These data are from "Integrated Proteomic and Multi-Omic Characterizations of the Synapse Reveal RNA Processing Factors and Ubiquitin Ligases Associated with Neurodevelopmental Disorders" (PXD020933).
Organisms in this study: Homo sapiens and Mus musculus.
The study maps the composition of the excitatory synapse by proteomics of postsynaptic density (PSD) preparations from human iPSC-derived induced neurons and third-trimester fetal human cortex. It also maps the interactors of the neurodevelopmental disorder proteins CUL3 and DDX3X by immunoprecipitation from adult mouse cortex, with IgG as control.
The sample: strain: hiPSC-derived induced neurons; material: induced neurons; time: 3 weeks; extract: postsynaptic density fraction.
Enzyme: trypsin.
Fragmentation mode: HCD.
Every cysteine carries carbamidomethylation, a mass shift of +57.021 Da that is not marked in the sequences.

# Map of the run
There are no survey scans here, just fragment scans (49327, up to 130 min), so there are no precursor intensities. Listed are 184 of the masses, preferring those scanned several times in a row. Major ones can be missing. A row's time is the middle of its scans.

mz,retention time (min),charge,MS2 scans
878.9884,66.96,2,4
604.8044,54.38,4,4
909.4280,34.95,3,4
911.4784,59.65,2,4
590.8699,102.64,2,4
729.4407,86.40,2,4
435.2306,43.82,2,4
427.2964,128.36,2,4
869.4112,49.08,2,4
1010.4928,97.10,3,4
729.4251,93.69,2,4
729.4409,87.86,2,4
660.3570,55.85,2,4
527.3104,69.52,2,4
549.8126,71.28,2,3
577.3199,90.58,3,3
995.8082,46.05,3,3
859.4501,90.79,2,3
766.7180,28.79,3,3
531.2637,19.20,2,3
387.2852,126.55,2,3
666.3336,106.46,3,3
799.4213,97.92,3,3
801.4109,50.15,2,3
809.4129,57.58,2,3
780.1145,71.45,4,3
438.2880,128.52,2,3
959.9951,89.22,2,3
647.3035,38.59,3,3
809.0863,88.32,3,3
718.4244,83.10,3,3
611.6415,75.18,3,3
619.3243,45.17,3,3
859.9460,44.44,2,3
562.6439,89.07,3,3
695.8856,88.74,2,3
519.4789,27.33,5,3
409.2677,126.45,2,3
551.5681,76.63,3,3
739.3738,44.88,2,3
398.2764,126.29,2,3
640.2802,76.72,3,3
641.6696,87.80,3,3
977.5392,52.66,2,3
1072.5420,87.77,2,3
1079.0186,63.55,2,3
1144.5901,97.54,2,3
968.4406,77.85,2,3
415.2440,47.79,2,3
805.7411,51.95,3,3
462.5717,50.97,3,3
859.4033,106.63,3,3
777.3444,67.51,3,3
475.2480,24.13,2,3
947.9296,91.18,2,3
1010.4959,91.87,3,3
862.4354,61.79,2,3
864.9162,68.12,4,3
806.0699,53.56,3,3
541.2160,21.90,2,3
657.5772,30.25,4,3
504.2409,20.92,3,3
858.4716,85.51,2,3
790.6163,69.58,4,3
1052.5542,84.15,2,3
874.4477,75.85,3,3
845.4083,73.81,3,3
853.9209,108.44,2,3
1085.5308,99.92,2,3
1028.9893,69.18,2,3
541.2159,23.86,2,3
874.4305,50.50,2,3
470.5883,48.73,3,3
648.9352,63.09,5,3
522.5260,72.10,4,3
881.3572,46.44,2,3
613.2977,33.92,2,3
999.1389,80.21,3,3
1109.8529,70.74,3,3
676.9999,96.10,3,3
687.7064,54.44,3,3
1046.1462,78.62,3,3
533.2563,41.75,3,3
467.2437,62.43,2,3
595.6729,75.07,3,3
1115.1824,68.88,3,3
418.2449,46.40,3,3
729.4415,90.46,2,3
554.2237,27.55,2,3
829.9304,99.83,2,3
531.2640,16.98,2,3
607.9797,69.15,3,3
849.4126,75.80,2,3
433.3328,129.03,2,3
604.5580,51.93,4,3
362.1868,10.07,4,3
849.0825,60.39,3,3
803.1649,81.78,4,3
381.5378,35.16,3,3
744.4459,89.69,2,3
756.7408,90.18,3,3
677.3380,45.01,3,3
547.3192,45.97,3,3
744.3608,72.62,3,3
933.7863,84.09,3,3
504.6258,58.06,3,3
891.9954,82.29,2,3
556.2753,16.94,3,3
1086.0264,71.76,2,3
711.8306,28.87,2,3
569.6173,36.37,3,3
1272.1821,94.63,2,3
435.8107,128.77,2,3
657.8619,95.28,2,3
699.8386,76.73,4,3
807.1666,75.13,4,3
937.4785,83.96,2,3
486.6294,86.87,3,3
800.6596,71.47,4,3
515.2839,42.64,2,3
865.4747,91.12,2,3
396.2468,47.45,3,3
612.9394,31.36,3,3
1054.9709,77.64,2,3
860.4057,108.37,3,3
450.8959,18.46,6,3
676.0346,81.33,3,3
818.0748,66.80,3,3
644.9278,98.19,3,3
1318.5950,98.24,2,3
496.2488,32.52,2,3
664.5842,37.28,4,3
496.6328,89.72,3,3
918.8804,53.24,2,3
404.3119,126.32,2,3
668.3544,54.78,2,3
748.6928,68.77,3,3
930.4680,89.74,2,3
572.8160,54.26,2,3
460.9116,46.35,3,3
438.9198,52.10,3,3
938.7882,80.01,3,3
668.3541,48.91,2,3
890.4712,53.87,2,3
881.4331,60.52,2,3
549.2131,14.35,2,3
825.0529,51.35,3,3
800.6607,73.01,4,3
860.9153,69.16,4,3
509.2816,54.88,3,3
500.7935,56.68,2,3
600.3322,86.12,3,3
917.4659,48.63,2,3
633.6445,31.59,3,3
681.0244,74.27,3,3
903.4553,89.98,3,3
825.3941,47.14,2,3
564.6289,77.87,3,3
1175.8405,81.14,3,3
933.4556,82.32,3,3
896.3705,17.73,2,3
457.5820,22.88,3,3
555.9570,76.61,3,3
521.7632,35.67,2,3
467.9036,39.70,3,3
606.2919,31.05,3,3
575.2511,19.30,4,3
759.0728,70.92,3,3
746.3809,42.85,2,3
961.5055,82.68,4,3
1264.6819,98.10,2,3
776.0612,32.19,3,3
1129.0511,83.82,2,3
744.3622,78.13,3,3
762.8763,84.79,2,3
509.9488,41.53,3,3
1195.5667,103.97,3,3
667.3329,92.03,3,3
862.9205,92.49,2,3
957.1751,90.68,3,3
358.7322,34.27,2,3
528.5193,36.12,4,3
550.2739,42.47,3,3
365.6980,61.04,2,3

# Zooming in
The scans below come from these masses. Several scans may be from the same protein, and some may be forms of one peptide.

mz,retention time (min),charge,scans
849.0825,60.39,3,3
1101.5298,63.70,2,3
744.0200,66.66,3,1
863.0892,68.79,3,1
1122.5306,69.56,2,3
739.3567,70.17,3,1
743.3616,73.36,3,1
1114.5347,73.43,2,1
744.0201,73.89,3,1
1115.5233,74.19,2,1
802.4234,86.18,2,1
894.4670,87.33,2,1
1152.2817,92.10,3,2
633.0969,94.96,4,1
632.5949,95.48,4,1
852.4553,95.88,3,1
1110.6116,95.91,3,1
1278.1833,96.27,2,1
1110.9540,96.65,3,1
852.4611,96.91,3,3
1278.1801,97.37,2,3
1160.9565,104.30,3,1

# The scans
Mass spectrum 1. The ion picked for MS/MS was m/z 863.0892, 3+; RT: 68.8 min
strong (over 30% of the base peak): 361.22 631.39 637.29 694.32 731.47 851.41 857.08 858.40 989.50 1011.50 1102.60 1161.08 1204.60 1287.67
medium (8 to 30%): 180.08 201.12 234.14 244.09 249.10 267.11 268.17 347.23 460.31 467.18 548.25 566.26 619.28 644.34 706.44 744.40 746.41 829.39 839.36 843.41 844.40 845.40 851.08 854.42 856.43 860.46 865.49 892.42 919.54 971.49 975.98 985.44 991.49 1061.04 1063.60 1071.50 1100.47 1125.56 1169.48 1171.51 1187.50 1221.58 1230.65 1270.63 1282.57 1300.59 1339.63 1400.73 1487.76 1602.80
Interpreted peaks:
ion	m/z
y5	631.39
y6 +D	746.41
y7 +N	860.46
y8 +E	989.50
y9 +L	1102.60
y10 +Q	1230.65
y11 +G	1287.67
y11(2+)	644.34
y13 +SI	1487.76
y13(2+)	744.40
y14 +D	1602.80
y17(2+) +GYQ	975.98
y18(2+) +A	1011.50
y19(2+) +V	1061.04
y20(2+) +E	1125.56
y21(2+) +A	1161.08
y22(2+) +S	1204.60
b1 +[+42.0106]-H	180.08
b2 +S	267.11
b4 +AE	467.18
b5 +V	566.26
b6 +A	637.29
b7 +G	694.32
b9 +YQ	985.44
b10 +D	1100.47
b11 +S	1187.50
b12 +I	1300.59
y8-H2O	971.49
y11-NH3	1270.63
b2-H2O	249.10
b5-H2O	548.25
b6-H2O	619.28
b8-H2O	839.36
b11-H2O	1169.48
b12-H2O	1282.57
precursor-H2O(3+)	857.08
internal-SI	201.12
internal-QD	244.09
Top candidate: [+42.0106]-HSAEVAGYQDSIGQLENDLRNTK (likely, 80%); none of these (long shot, 20%)
Source protein: Alpha-internexin (INA, Q16352), if the peptide is right

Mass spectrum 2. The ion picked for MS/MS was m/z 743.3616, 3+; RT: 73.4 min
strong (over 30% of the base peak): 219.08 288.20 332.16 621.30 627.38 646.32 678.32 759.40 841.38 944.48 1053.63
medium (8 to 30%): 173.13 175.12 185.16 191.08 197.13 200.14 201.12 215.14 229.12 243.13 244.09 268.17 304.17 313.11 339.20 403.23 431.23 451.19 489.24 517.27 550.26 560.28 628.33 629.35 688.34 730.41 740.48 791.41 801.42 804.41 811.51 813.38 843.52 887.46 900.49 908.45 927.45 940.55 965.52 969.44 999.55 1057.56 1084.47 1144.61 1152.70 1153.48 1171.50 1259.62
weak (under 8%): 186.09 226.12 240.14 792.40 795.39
Interpreted peaks:
ion	m/z
y1 +R	175.12
y2 +L	288.20
y3 +D	403.23
y4 +N	517.27
y5 +E	646.32
y6 +L	759.40
y7 +Q	887.46
y8 +G	944.48
y9 +I	1057.56
y10 +S	1144.61
y11 +D	1259.62
b4	451.19
b5 +V	550.26
b6 +A	621.30
b7 +G	678.32
b8 +Y	841.38
b9 +Q	969.44
b10 +D	1084.47
b11 +S	1171.50
y8-NH3	927.45
y14-H2O(2+)	795.39
b11-H2O	1153.48
internal-SI-CO	173.13
internal-GQ	186.09
internal-SI	201.12
internal-LE-CO	215.14
internal-EV	229.12
internal-LE	243.13
internal-QD	244.09
Top candidate: [+26.0157]-HSAEVAGYQDSIGQLENDLR (toss-up, 60%); none of these (toss-up, 40%)
Source protein: Alpha-internexin (INA, Q16352), if the peptide is right

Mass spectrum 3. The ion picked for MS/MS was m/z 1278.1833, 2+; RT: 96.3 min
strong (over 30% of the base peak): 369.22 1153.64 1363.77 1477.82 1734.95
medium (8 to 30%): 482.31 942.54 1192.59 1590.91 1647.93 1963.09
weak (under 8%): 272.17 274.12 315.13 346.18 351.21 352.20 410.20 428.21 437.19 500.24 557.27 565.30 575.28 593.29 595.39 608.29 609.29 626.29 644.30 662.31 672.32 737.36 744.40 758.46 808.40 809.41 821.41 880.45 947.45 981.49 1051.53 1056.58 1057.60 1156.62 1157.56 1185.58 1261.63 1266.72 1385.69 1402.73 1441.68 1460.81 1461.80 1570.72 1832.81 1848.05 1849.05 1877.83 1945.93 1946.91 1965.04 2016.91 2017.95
Interpreted peaks:
ion	m/z
y2 +PR	272.17
y3 +P	369.22
y4 +L	482.31
y5 +L	595.39
y6 +Y	758.46
y8 +PS	942.54
y9 +N	1056.58
y10 +P	1153.64
y11 +L	1266.72
y12 +P	1363.77
y13 +N	1477.82
y14 +L	1590.91
y15 +G	1647.93
y16 +S	1734.95
y17 +I	1848.05
y18 +S[+27.9949]	1963.09
b6	593.29
b8 +S[+27.9949]I	821.41
b12	1192.59
b14 +PL	1402.73
y3-H2O	351.21
y3-NH3	352.20
y13-NH3	1460.81
b6-H2O	575.28
b10-H2O	947.45
b14-NH3	1385.69
a6	565.30
y13-NH3 iso1	1461.80
y17 iso1	1849.05
Top candidate: FSTSGLS[+27.9949]ISGLNPLPNPSYLLPPR (very likely, 85%); none of these (long shot, 15%)
Source protein: Alpha-internexin (INA, Q16352)

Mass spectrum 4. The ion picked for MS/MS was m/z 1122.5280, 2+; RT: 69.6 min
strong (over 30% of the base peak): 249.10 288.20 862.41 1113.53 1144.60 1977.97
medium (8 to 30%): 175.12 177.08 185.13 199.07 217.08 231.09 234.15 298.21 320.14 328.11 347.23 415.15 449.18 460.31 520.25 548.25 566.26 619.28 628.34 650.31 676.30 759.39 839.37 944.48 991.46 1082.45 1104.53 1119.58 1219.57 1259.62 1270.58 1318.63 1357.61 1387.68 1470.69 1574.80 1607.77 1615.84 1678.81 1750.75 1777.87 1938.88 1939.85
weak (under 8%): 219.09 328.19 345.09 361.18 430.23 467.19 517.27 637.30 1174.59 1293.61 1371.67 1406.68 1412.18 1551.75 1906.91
Interpreted peaks:
ion	m/z
y1 +R	175.12
y2 +L	288.20
y4 +ND	517.27
y6 +LE	759.39
y8 +GQ	944.48
y10 +SI	1144.60
y11 +D	1259.62
y12 +Q	1387.68
y14 +GY	1607.77
y15 +A	1678.81
y16 +V	1777.87
y17 +E	1906.91
y18 +A	1977.97
b4	467.19
b5 +V	566.26
b6 +A	637.30
b13	1357.61
b2-H2O	249.10
b3-H2O	320.14
b4-H2O	449.18
b5-H2O	548.25
b6-H2O	619.28
b7-H2O	676.30
b8-H2O	839.37
b10-H2O	1082.45
b18-NH3	1939.85
precursor-H2O(2+)	1113.53
Top candidate: [+42.0106]-HSAEVAGYQDSIGQLENDLR (very likely, 90%)
Source protein: Alpha-internexin (INA, Q16352)

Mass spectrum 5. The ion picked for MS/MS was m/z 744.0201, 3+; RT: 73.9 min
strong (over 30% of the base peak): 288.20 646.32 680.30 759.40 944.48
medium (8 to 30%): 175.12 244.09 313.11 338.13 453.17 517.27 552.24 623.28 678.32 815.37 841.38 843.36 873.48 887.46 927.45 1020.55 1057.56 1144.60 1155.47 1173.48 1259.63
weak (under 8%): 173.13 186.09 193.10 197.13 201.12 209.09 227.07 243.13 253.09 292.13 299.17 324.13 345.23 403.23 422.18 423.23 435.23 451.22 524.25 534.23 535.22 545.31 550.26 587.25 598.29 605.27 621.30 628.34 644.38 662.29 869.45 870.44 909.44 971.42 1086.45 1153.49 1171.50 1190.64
Against scan 4, this peptide measures about 14.00 Da lighter. Recurring here: scan 4's y1, y2, y4, y6, y8, y10 and y11. Moved by the same mass: that scan's b6 to 623.28.
Interpreted peaks:
ion	m/z
y1 +R	175.12
y2 +L	288.20
y3 +D	403.23
y4 +N	517.27
y5 +E	646.32
y6 +L	759.40
y7 +Q	887.46
y8 +G	944.48
y9 +I	1057.56
y10 +S	1144.60
y11 +D	1259.63
b2 +[+27.9949]-HS	253.09
b3 +A	324.13
b4 +E	453.17
b5 +V	552.24
b6 +A	623.28
b7 +G	680.30
b8 +Y	843.36
b8(2+)	422.18
b9 +Q	971.42
b10 +D	1086.45
b11 +S	1173.48
b11(2+)	587.25
y7-H2O	869.45
y7-NH3	870.44
y7-H2O(2+)	435.23
y8-NH3	927.45
b5-H2O	534.23
b6-H2O	605.27
b7-H2O	662.29
b10-NH3(2+)	535.22
b11-H2O	1155.47
a5	524.25
a8	815.37
internal-SI-CO	173.13
internal-GQ	186.09
internal-SI	201.12
internal-LE	243.13
internal-QD	244.09
internal-YQ	292.13
internal-IGQ	299.17
Top candidate: [+27.9949]-HSAEVAGYQDSIGQLENDLR (likely, 70%); HS[+27.9949]AEVAGYQDSIGQLENDLR (long shot, 20%)
Too few site-determining ions to place the modification firmly.
Source protein: Alpha-internexin (INA, Q16352)

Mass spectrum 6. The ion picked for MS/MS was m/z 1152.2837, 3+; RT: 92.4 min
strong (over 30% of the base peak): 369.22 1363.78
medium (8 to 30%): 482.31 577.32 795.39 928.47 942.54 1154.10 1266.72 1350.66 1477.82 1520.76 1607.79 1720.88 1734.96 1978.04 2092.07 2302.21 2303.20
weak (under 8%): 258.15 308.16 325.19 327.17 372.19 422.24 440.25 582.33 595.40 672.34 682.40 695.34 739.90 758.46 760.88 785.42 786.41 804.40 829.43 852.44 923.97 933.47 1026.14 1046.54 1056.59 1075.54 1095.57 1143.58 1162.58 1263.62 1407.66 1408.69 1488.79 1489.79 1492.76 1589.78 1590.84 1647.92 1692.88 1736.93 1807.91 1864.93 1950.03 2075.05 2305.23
Relative to scan 3, the neutral mass is about 899.48 Da heavier. The peaks in common include scan 3's y6, y8, y9, y11, y12, y13, y15 and y16. Shifted by that mass: that scan's b8 to 1720.88 (b16 here), b12 to 2092.07 (b20 here), b14 to 2302.21 (b22 here).
Interpreted peaks:
ion	m/z
y3 +PPR	369.22
y4 +L	482.31
y5 +L	595.40
y6 +Y	758.46
y8 +PS	942.54
y9 +N	1056.59
y10(2+) +P	577.32
y11 +L	1266.72
y12 +P	1363.78
y12(2+)	682.40
y13 +N	1477.82
y15 +GL	1647.92
y16 +S	1734.96
b8	928.47
b9 +F	1075.54
b10 +S	1162.58
b11 +T	1263.62
b12 +S	1350.66
b13 +G	1407.66
b14 +L	1520.76
b14(2+)	760.88
b15 +S	1607.79
b15(2+)	804.40
b16 +I	1720.88
b17 +S	1807.91
b18 +G	1864.93
b19 +L	1978.04
b20 +N	2092.07
b20(2+)	1046.54
b22 +PL	2302.21
b13-H2O(2+)	695.34
b15-H2O	1589.78
b15-H2O(2+)	795.39
b18-H2O(2+)	923.97
b20-NH3	2075.05
a14	1492.76
a16	1692.88
a19	1950.03
internal-SGL	258.15
internal-LNP	325.19
internal-SGLN	372.19
internal-NPLP	422.24
internal-PNPSYL	672.34
b22 iso1	2303.20
Top candidate: LLEGEETRFSTSGLSISGLNPLPNPSYLLPPR (near certain, 99%)
Source protein: Alpha-internexin (INA, Q16352)

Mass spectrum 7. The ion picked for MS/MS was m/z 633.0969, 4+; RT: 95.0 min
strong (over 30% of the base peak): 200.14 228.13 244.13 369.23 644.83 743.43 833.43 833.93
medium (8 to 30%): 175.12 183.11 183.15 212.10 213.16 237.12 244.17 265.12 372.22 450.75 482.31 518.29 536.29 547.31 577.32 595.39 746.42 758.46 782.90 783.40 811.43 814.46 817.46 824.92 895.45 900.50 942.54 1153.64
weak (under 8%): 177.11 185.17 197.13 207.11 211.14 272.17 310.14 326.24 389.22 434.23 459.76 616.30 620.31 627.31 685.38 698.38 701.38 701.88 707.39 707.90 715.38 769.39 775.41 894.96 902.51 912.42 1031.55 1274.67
Interpreted peaks:
ion	m/z
y1 +R	175.12
y2 +P	272.17
y3 +P	369.23
y4 +L	482.31
y5 +L	595.39
y6 +Y	758.46
y8 +PS	942.54
y10 +PN	1153.64
y10(2+)	577.32
b8-H2O	775.41
a2	207.11
Top candidate: FSTSGLSISGLNPLPNPSYLLPPR selected as M+2 (very likely, 85%); none of these (long shot, 15%)
Source protein: Alpha-internexin (INA, Q16352)

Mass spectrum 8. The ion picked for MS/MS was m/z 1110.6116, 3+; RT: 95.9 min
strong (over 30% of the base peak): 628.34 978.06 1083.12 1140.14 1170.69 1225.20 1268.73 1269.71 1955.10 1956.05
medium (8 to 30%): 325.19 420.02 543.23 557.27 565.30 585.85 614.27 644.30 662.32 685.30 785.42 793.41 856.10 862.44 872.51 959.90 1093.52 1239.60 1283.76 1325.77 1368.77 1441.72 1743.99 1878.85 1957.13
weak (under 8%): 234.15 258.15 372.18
Interpreted peaks:
ion	m/z
y2 +SK	234.15
y11	1170.69
y11(2+)	585.85
y12 +L	1283.76
y16	1743.99
y16(2+)	872.51
y18 +PN	1955.10
y18(2+)	978.06
y20(2+) +PL	1083.12
y21(2+) +N	1140.14
y23(2+) +GL	1225.20
y26(2+) +SIS	1368.77
b8	793.41
b7-H2O	662.32
b9-H2O	862.44
internal-SGL	258.15
internal-LNP	325.19
Top candidate: FSTSGLSISGLNPLPNPSYLLPPRILSATTSK selected as M+1 (very likely, 90%)
Source protein: Alpha-internexin (INA, Q16352)

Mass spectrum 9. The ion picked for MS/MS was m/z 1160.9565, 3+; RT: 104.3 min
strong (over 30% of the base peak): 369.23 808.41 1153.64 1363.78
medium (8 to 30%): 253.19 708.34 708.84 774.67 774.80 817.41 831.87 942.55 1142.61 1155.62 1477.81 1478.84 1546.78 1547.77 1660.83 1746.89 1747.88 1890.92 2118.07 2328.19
Interpreted peaks:
ion	m/z
y3 +PPR	369.23
y8	942.55
y10 +PN	1153.64
y12 +PL	1363.78
y13 +N	1477.81
b2 +[+26.0157]-LL	253.19
b14	1546.78
b15(2+) +S	817.41
b16 +I	1746.89
b20	2118.07
b22 +PL	2328.19
b13-H2O(2+)	708.34
b13-NH3(2+)	708.84
b15-H2O(2+)	808.41
b16 iso1	1747.88
Top candidate: [+26.0157]-LLEGEETRFSTSGLSISGLNPLPNPSYLLPPR (long shot, 30%); none of these (likely, 70%)
Source protein: Alpha-internexin (INA, Q16352), if the peptide is right

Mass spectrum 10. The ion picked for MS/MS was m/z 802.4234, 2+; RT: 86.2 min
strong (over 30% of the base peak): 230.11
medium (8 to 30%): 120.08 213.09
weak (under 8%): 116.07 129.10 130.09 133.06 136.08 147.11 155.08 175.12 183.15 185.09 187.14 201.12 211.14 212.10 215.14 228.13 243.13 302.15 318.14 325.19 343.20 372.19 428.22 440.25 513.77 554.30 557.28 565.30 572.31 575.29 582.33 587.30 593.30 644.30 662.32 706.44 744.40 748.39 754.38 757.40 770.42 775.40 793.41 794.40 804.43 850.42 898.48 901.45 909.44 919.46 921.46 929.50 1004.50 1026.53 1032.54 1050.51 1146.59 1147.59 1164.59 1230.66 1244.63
Interpreted peaks:
ion	m/z
y1 +N	133.06
y2 +P	230.11
y3 +L	343.20
y4 +P	440.25
y5 +N	554.30
b6	593.30
b8 +SI	793.41
b12	1164.59
y2-H2O	212.10
y2-NH3	213.09
y3-H2O	325.19
y8-NH3	794.40
b3-H2O	318.14
b6-H2O	575.29
b7-H2O	662.32
b8-H2O	775.40
b10-H2O	919.46
b11-H2O	1032.54
b12-H2O	1146.59
b13-NH3	1244.63
a6	565.30
internal-PL-CO	183.15
internal-LS	201.12
internal-PL	211.14
internal-LN	228.13
internal-SGLN	372.19
immonium F	120.08
b12-H2O iso1	1147.59
Top candidate: FSTSGLSISGLNPLPN (very likely, 90%)
Source protein: Alpha-internexin (INA, Q16352)

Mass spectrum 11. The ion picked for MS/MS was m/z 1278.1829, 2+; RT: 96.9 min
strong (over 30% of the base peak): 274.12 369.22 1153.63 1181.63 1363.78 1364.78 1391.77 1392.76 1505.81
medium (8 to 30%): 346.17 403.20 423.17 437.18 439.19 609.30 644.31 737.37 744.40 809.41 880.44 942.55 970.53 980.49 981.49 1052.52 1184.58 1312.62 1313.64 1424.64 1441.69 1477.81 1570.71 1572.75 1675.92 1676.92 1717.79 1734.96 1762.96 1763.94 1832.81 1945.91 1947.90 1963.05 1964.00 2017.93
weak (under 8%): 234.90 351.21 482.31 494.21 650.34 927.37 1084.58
Interpreted peaks:
ion	m/z
y3 +PPR	369.22
y4 +L	482.31
y8	970.53
y9 +N	1084.58
y10 +P	1181.63
y12 +PL	1391.77
y13 +N	1505.81
y15 +GL	1675.92
y16 +S	1762.96
y18 +SI	1963.05
b9	880.44
y3-H2O	351.21
y13-H2O(2+)	744.40
y15 iso1	1676.92
Top candidate: FSTSGLSISGLNPLPNPS[+27.9949]YLLPPR (long shot, 35%); none of these (likely, 65%)
Source protein: Alpha-internexin (INA, Q16352), if the peptide is right

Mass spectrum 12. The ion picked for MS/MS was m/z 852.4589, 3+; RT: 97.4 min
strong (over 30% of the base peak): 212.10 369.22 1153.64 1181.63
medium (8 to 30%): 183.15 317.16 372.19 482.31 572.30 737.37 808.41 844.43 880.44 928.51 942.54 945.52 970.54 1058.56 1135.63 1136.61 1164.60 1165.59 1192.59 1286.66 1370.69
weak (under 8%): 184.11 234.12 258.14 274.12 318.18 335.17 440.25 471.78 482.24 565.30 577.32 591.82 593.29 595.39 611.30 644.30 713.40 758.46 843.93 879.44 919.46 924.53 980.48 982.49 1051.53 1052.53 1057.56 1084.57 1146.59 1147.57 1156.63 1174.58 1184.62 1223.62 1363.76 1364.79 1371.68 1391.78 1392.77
Interpreted peaks: -
Top candidate: unassigned

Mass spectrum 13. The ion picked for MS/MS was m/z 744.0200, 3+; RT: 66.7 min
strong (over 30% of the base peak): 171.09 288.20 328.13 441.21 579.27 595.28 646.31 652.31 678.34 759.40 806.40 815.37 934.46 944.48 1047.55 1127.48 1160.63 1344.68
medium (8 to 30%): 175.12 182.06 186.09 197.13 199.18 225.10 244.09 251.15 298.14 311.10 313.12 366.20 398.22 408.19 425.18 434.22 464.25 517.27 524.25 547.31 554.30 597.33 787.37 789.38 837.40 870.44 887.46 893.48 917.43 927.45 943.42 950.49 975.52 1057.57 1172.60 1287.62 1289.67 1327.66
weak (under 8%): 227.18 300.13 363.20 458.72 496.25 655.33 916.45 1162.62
Compared with scan 4, this peptide measures about 14.00 Da lighter. The peaks in common include scan 4's y1, y2, y4, y6 and y8.
Interpreted peaks:
ion	m/z
y1 +R	175.12
y2 +L	288.20
y4 +ND	517.27
y5 +E	646.31
y6 +L	759.40
y7 +Q	887.46
y8 +G	944.48
y9 +I	1057.57
y10 +S[+27.9949]	1172.60
y11 +D	1287.62
b2 +HS	225.10
b4 +AE	425.18
b5 +V	524.25
b6 +A	595.28
b6(2+)	298.14
b7 +G	652.31
b8 +Y	815.37
b8(2+)	408.19
b9 +Q	943.42
y7-NH3	870.44
y8-NH3	927.45
a5	496.25
a8	787.37
internal-GQ	186.09
internal-QD	244.09
Top candidate: HSAEVAGYQDS[+27.9949]IGQLENDLR (very likely, 85%); none of these (long shot, 15%)
Source protein: Alpha-internexin (INA, Q16352)

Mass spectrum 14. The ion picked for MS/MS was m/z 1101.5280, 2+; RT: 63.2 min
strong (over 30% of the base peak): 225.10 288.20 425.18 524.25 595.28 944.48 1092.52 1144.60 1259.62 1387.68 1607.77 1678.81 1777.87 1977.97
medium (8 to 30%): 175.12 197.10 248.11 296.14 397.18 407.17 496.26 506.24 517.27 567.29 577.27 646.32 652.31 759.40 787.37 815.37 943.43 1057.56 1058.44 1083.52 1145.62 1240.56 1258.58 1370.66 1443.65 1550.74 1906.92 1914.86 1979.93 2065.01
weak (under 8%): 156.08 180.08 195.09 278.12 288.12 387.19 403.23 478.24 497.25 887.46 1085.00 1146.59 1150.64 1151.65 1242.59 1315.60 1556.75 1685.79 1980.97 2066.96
Against scan 13, this peptide measures about 28.00 Da lighter. Recurring here: scan 13's y1, y2, y4, y5, y6, y7, y8 and y9. Moved by the same mass: that scan's y10 to 1144.60, y11 to 1259.62.
Interpreted peaks:
ion	m/z
y1 +R	175.12
y2 +L	288.20
y3 +D	403.23
y4 +N	517.27
y5 +E	646.32
y6 +L	759.40
y7 +Q	887.46
y8 +G	944.48
y9 +I	1057.56
y10 +S	1144.60
y11 +D	1259.62
y12 +Q	1387.68
y13 +Y	1550.74
y14 +G	1607.77
y15 +A	1678.81
y16 +V	1777.87
y17 +E	1906.92
y18 +A	1977.97
b2 +HS	225.10
b3 +A	296.14
b4 +E	425.18
b5 +V	524.25
b6 +A	595.28
b7 +G	652.31
b8 +Y	815.37
b9 +Q	943.43
b12 +DSI	1258.58
b13 +G	1315.60
b14 +Q	1443.65
b16 +LE	1685.79
b18 +ND	1914.86
y11-NH3	1242.59
y12-NH3	1370.66
b3-H2O	278.12
b4-H2O	407.17
b5-H2O	506.24
b6-H2O	577.27
b12-H2O	1240.56
a2	197.10
a4	397.18
a5	496.26
a6	567.29
a8	787.37
precursor-H2O(2+)	1092.52
internal-SAE	288.12
internal-SAEV	387.19
Top candidate: HSAEVAGYQDSIGQLENDLR (near certain, 99%)
Source protein: Alpha-internexin (INA, Q16352)

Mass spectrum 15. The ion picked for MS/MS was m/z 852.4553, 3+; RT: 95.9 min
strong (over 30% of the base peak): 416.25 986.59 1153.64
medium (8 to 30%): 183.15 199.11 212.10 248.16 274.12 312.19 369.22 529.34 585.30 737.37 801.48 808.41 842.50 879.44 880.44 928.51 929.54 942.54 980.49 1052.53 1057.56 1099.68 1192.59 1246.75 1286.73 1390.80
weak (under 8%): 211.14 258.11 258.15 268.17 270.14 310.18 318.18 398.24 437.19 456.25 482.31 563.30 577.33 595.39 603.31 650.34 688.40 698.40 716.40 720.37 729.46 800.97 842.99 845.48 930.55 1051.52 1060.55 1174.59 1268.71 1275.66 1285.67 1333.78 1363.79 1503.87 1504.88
Interpreted peaks: -
Top candidate: unknown

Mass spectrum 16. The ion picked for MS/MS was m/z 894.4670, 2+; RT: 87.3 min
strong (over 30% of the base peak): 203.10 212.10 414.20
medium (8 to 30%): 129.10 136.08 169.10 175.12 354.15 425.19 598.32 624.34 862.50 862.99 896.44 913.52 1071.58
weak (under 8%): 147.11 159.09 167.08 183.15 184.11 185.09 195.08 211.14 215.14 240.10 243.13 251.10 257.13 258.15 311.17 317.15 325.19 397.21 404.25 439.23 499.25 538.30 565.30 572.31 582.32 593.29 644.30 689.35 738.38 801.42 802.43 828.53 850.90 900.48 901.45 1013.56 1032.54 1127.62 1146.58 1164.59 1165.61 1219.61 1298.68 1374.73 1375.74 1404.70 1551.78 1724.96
Compared with scan 10, this peptide measures about 184.09 Da heavier. The peaks in common include scan 10's b6 and b12. Moved by the same mass: scan 10's y1 to 317.15 (y3 here), y2 to 414.20 (y4 here), y4 to 624.34 (y6 here), y5 to 738.38 (y7 here).
Interpreted peaks:
ion	m/z
y2 +PS	203.10
y3 +N	317.15
y4 +P	414.20
y6 +PL	624.34
y7 +N	738.38
b6	593.29
b12	1164.59
b14 +PL	1374.73
y2-H2O	185.09
b11-H2O	1032.54
b12-H2O	1146.58
a6	565.30
internal-SGL	258.15
internal-LNP	325.19
b14 iso1	1375.74
Top candidate: FSTSGLSISGLNPLPNPS (very likely, 90%)
Source protein: Alpha-internexin (INA, Q16352)

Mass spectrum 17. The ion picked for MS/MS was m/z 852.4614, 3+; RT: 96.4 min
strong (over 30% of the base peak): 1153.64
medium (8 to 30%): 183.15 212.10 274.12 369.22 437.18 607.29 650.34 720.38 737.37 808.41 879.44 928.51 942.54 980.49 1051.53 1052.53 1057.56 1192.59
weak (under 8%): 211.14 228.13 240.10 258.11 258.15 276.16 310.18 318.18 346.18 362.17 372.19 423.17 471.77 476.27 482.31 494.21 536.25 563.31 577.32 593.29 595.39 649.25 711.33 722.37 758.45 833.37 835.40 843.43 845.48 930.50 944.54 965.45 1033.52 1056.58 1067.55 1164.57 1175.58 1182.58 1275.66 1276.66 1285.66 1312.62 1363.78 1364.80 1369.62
Interpreted peaks:
ion	m/z
y3 +PPR	369.22
y4 +L	482.31
y5 +L	595.39
y6 +Y	758.45
y8 +PS	942.54
y8(2+)	471.77
y9 +N	1056.58
y10 +P	1153.64
y10(2+)	577.32
y12 +PL	1363.78
b6	593.29
b10	965.45
b12 +LN	1192.59
internal-SGL	258.15
internal-SGLN	372.19
Top candidate: FSTSGLS[+27.9949]ISGLNPLPNPSYLLPPR (long shot, 15%); FSTSGLSIS[+27.9949]GLNPLPNPSYLLPPR (long shot, 15%); none of these (likely, 70%)
Too few site-determining ions to place the modification firmly.
Source protein: Alpha-internexin (INA, Q16352), if the peptide is right

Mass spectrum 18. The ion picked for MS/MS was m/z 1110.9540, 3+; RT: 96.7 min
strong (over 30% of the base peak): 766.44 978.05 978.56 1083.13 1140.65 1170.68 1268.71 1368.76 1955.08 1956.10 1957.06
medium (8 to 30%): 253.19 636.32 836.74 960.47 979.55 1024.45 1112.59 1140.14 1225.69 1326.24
Interpreted peaks:
ion	m/z
y11	1170.68
y18	1955.08
y18(2+)	978.05
y20(2+) +PL	1083.13
y21(2+) +N	1140.14
y24(2+) +SGL	1268.71
y26(2+) +SI	1368.76
y18(2+) iso1	978.56
y18 iso1	1956.10
Top candidate: FSTSGLSISGLNPLPNPSYLLPPRILSATTSK selected as M+2 (toss-up, 60%); none of these (toss-up, 40%)
Source protein: Alpha-internexin (INA, Q16352), if the peptide is right

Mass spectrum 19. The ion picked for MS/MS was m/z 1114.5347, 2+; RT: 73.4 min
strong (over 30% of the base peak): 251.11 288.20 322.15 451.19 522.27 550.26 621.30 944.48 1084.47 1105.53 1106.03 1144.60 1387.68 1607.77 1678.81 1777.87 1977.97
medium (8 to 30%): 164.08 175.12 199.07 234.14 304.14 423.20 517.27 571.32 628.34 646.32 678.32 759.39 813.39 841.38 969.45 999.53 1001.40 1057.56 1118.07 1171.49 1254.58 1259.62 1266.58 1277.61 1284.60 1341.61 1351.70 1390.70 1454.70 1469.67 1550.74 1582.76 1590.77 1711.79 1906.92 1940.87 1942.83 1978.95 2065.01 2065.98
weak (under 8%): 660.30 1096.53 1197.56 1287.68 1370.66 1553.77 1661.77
Compared with scan 14, this peptide measures about 26.01 Da heavier. The peaks in common include scan 14's y11, y12, y13, y14, y15, y16, y17 and y18. Moved by the same mass: that scan's b2 to 251.11, b3 to 322.15, b4 to 451.19, b5 to 550.26, b6 to 621.30.
Interpreted peaks:
ion	m/z
y1 +R	175.12
y2 +L	288.20
y4 +ND	517.27
y5 +E	646.32
y6 +L	759.39
y8 +GQ	944.48
y9 +I	1057.56
y10 +S	1144.60
y11 +D	1259.62
y12 +Q	1387.68
y13 +Y	1550.74
y14 +G	1607.77
y15 +A	1678.81
y16 +V	1777.87
y17 +E	1906.92
y18 +A	1977.97
b1 +[+26.0157]-H	164.08
b2 +S	251.11
b3 +A	322.15
b4 +E	451.19
b5 +V	550.26
b6 +A	621.30
b7 +G	678.32
b8 +Y	841.38
b9 +Q	969.45
b10 +D	1084.47
b11 +S	1171.49
b12 +I	1284.60
b13 +G	1341.61
b14 +Q	1469.67
b15 +L	1582.76
b16 +E	1711.79
b18 +ND	1940.87
y12-NH3	1370.66
y15-NH3	1661.77
b3-H2O	304.14
b12-H2O	1266.58
a4	423.20
a5	522.27
a8	813.39
precursor-H2O(2+)	1105.53
precursor-NH3(2+)	1106.03
Top candidate: [+26.0157]-HSAEVAGYQDSIGQLENDLR (likely, 75%); none of these (long shot, 25%)
Source protein: Alpha-internexin (INA, Q16352), if the peptide is right

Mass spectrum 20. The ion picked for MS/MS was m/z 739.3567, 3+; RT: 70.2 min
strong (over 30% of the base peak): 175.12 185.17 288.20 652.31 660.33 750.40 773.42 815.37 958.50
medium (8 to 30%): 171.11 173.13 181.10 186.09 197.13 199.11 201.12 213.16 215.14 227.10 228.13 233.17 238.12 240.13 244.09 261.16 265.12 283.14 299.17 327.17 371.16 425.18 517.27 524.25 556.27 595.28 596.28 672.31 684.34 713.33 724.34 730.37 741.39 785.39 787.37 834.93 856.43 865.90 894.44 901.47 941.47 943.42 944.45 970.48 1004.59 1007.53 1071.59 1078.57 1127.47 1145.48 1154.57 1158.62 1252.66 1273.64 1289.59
Against scan 14, the neutral mass is about 14.01 Da heavier. Shared peaks include scan 14's b5, b6, b7, b8, b9, y1, y2 and y4. Moved by the same mass: scan 14's y5 to 660.33, y6 to 773.42, y7 to 901.47, y8 to 958.50, y9 to 1071.59.
Interpreted peaks:
ion	m/z
y1 +R	175.12
y2 +L	288.20
y4 +ND	517.27
y5 +E[+14.0157]	660.33
y6 +L	773.42
y7 +Q	901.47
y8 +G	958.50
y9 +I	1071.59
y10 +S	1158.62
y11 +D	1273.64
b4	425.18
b5 +V	524.25
b6 +A	595.28
b7 +G	652.31
b8 +Y	815.37
b9 +Q	943.42
b11 +DS	1145.48
y8-NH3	941.47
b11-H2O	1127.47
b14-H2O(2+)	713.33
a8	787.37
internal-VA	171.11
internal-SI-CO	173.13
internal-GQ	186.09
internal-SI	201.12
internal-VAG	228.13
internal-QD	244.09
internal-IGQ	299.17
Top candidate: HSAEVAGYQDSIGQLE[+14.0157]NDLR (very likely, 90%)
Source protein: Alpha-internexin (INA, Q16352)

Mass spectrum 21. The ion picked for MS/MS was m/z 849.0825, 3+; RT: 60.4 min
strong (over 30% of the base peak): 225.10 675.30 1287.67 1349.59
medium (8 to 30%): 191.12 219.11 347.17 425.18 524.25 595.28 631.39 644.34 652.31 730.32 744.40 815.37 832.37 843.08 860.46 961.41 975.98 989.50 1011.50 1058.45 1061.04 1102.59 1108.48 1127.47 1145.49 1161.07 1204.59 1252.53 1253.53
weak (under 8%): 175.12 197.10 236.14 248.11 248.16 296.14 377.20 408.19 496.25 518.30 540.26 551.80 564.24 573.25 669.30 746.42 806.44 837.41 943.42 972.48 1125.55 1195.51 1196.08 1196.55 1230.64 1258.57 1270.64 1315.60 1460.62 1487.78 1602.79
Against scan 14, this peptide measures about 343.18 Da heavier. The peaks in common include scan 14's b4, b5, b6, b7, b8, b9, b12 and b13. Moved by the same mass: that scan's y1 to 518.30 (y4 here), y2 to 631.39 (y5 here), y3 to 746.42 (y6 here), y4 to 860.46 (y7 here), y5 to 989.50 (y8 here).
Interpreted peaks:
ion	m/z
y2 +TK	248.16
y4 +RN	518.30
y5 +L	631.39
y6 +D	746.42
y7 +N	860.46
y8 +E	989.50
y9 +L	1102.59
y9(2+)	551.80
y10 +Q	1230.64
y11 +G	1287.67
y11(2+)	644.34
y13 +SI	1487.78
y13(2+)	744.40
y14 +D	1602.79
y17(2+) +GYQ	975.98
y18(2+) +A	1011.50
y19(2+) +V	1061.04
y20(2+) +E	1125.55
y21(2+) +A	1161.07
y22(2+) +S	1204.59
b2 +HS	225.10
b3 +A	296.14
b4 +E	425.18
b5 +V	524.25
b6 +A	595.28
b7 +G	652.31
b8 +Y	815.37
b8(2+)	408.19
b9 +Q	943.42
b10 +D	1058.45
b11 +S	1145.49
b11(2+)	573.25
b12 +I	1258.57
b13 +G	1315.60
y8-NH3	972.48
y11-NH3	1270.64
y22-NH3(2+)	1196.08
b11-H2O	1127.47
b11-H2O(2+)	564.24
a2	197.10
a5	496.25
precursor-H2O(3+)	843.08
Top candidate: HSAEVAGYQDSIGQLENDLRNTK (near certain, 99%)
Source protein: Alpha-internexin (INA, Q16352)
Likely co-fragmented peptide: FAQPGSFEYEYAMR, 2+, precursor 848.38. Ions: y1 175.12, b2 219.11, b3 347.17, y3 377.20, y4 540.26, y5 669.30, y6 832.37, y7 961.41, y8 1108.48, y9 1195.51, y10 1252.53, y11 1349.59

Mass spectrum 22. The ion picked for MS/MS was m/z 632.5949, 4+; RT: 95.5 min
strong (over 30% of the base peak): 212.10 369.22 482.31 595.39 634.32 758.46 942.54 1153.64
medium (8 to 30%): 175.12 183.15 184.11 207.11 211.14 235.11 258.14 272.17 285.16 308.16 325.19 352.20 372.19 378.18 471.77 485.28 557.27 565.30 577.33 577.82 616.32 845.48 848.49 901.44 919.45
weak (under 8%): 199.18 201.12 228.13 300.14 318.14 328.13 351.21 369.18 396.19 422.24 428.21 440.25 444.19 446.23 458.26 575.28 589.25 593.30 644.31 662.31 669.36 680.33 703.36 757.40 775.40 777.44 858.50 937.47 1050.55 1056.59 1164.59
Compared with scan 3, this peptide measures about 28.00 Da lighter. Shared peaks include that scan's y2, y3, y4, y5, y6, y8, y9 and y10. Shifted by that mass: that scan's b12 to 1164.59.
Interpreted peaks:
ion	m/z
y1 +R	175.12
y2 +P	272.17
y3 +P	369.22
y4 +L	482.31
y5 +L	595.39
y6 +Y	758.46
y7 +S	845.48
y8 +P	942.54
y8(2+)	471.77
y9 +N	1056.59
y10 +P	1153.64
y10(2+)	577.33
b2 +FS	235.11
b6	593.30
b7 +S	680.33
b10 +ISG	937.47
b11 +L	1050.55
b12 +N	1164.59
y3-H2O	351.21
y3-NH3	352.20
b3-H2O	318.14
b6-H2O	575.28
b7-H2O	662.31
b8-H2O	775.40
b10-H2O	919.45
a2	207.11
a3	308.16
a6	565.30
internal-PL-CO	183.15
internal-NP-CO	184.11
internal-LS	201.12
internal-PL	211.14
internal-NP	212.10
internal-LN	228.13
internal-SGL	258.14
internal-GLN	285.16
internal-LNP	325.19
internal-SGLN	372.19
internal-PNPS	396.19
internal-NPLP	422.24
Top candidate: FSTSGLSISGLNPLPNPSYLLPPR (near certain, 99%)
Source protein: Alpha-internexin (INA, Q16352)

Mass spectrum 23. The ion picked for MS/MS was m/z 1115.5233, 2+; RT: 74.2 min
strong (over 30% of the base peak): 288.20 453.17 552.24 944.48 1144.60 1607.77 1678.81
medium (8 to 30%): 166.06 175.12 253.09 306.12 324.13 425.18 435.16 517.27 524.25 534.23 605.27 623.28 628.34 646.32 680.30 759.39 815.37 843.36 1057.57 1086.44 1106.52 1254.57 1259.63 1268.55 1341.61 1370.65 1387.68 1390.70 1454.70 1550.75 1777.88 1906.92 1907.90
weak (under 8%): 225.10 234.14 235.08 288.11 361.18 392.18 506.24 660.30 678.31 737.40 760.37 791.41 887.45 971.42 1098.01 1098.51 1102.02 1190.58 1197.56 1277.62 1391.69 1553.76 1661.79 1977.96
Same neutral mass as scan 13, at another charge, but 8 min later. A modification may sit on another residue here, which would move the fragments between the two sites. Shared peaks include that scan's y1, y2, y4, y5, y6, y8 and y9.
Interpreted peaks:
ion	m/z
y1 +R	175.12
y2 +L	288.20
y4 +ND	517.27
y5 +E	646.32
y6 +L	759.39
y8 +GQ	944.48
y9 +I	1057.57
y10 +S	1144.60
y11 +D	1259.63
y12 +Q	1387.68
y13 +Y	1550.75
y14 +G	1607.77
y15 +A	1678.81
y16 +V	1777.88
y17 +E	1906.92
y18 +A	1977.96
b1 +[+27.9949]-H	166.06
b2 +S	253.09
b3 +A	324.13
b4 +E	453.17
b5 +V	552.24
b6 +A	623.28
b7 +G	680.30
b8 +Y	843.36
b9 +Q	971.42
y12-NH3	1370.65
b2-H2O	235.08
b3-H2O	306.12
b4-H2O	435.16
b5-H2O	534.23
b6-H2O	605.27
b12-H2O	1268.55
a2	225.10
a4	425.18
a5	524.25
a8	815.37
precursor-H2O(2+)	1106.52
Top candidate: [+27.9949]-HSAEVAGYQDSIGQLENDLR (very likely, 90%)
Source protein: Alpha-internexin (INA, Q16352)

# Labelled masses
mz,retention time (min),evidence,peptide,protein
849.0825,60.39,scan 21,HSAEVAGYQDSIGQLENDLRNTK,INA
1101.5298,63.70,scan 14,HSAEVAGYQDSIGQLENDLR,INA
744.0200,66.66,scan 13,HSAEVAGYQDS[+27.9949]IGQLENDLR,INA
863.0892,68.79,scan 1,[+42.0106]-HSAEVAGYQDSIGQLENDLRNTK (uncertain),"INA, if the peptide is right"
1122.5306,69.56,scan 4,[+42.0106]-HSAEVAGYQDSIGQLENDLR,INA
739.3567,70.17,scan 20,HSAEVAGYQDSIGQLE[+14.0157]NDLR,INA
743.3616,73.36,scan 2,[+26.0157]-HSAEVAGYQDSIGQLENDLR (uncertain),"INA, if the peptide is right"
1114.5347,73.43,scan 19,[+26.0157]-HSAEVAGYQDSIGQLENDLR (uncertain),"INA, if the peptide is right"
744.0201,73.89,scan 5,[+27.9949]-HSAEVAGYQDSIGQLENDLR (site uncertain),INA
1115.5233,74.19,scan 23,[+27.9949]-HSAEVAGYQDSIGQLENDLR,INA
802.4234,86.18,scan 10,FSTSGLSISGLNPLPN,INA
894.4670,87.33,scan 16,FSTSGLSISGLNPLPNPS,INA
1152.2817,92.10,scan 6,LLEGEETRFSTSGLSISGLNPLPNPSYLLPPR,INA
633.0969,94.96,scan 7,FSTSGLSISGLNPLPNPSYLLPPR selected as M+2,INA
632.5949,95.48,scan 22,FSTSGLSISGLNPLPNPSYLLPPR,INA
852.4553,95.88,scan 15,unknown,-
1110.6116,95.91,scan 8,FSTSGLSISGLNPLPNPSYLLPPRILSATTSK selected as M+1,INA
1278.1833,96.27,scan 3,FSTSGLS[+27.9949]ISGLNPLPNPSYLLPPR,INA
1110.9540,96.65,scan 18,FSTSGLSISGLNPLPNPSYLLPPRILSATTSK selected as M+2 (uncertain),"INA, if the peptide is right"
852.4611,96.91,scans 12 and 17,FSTSGLS[+27.9949]ISGLNPLPNPSYLLPPR (only a guess),"INA, if the peptide is right"
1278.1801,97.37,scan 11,FSTSGLSISGLNPLPNPS[+27.9949]YLLPPR (only a guess),"INA, if the peptide is right"
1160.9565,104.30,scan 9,[+26.0157]-LLEGEETRFSTSGLSISGLNPLPNPSYLLPPR (only a guess),"INA, if the peptide is right"

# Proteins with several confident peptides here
- Scans 3, 4, 5, 6, 7, 8, 10, 13, 14, 16, 20, 21, 22 and 23: 7 peptides of Alpha-internexin (INA, Q16352). These scans cover residues 347-369 and 399-438 of its 499 residues. Scans 1, 2, 9, 11, 17, 18 and 19 may belong here too.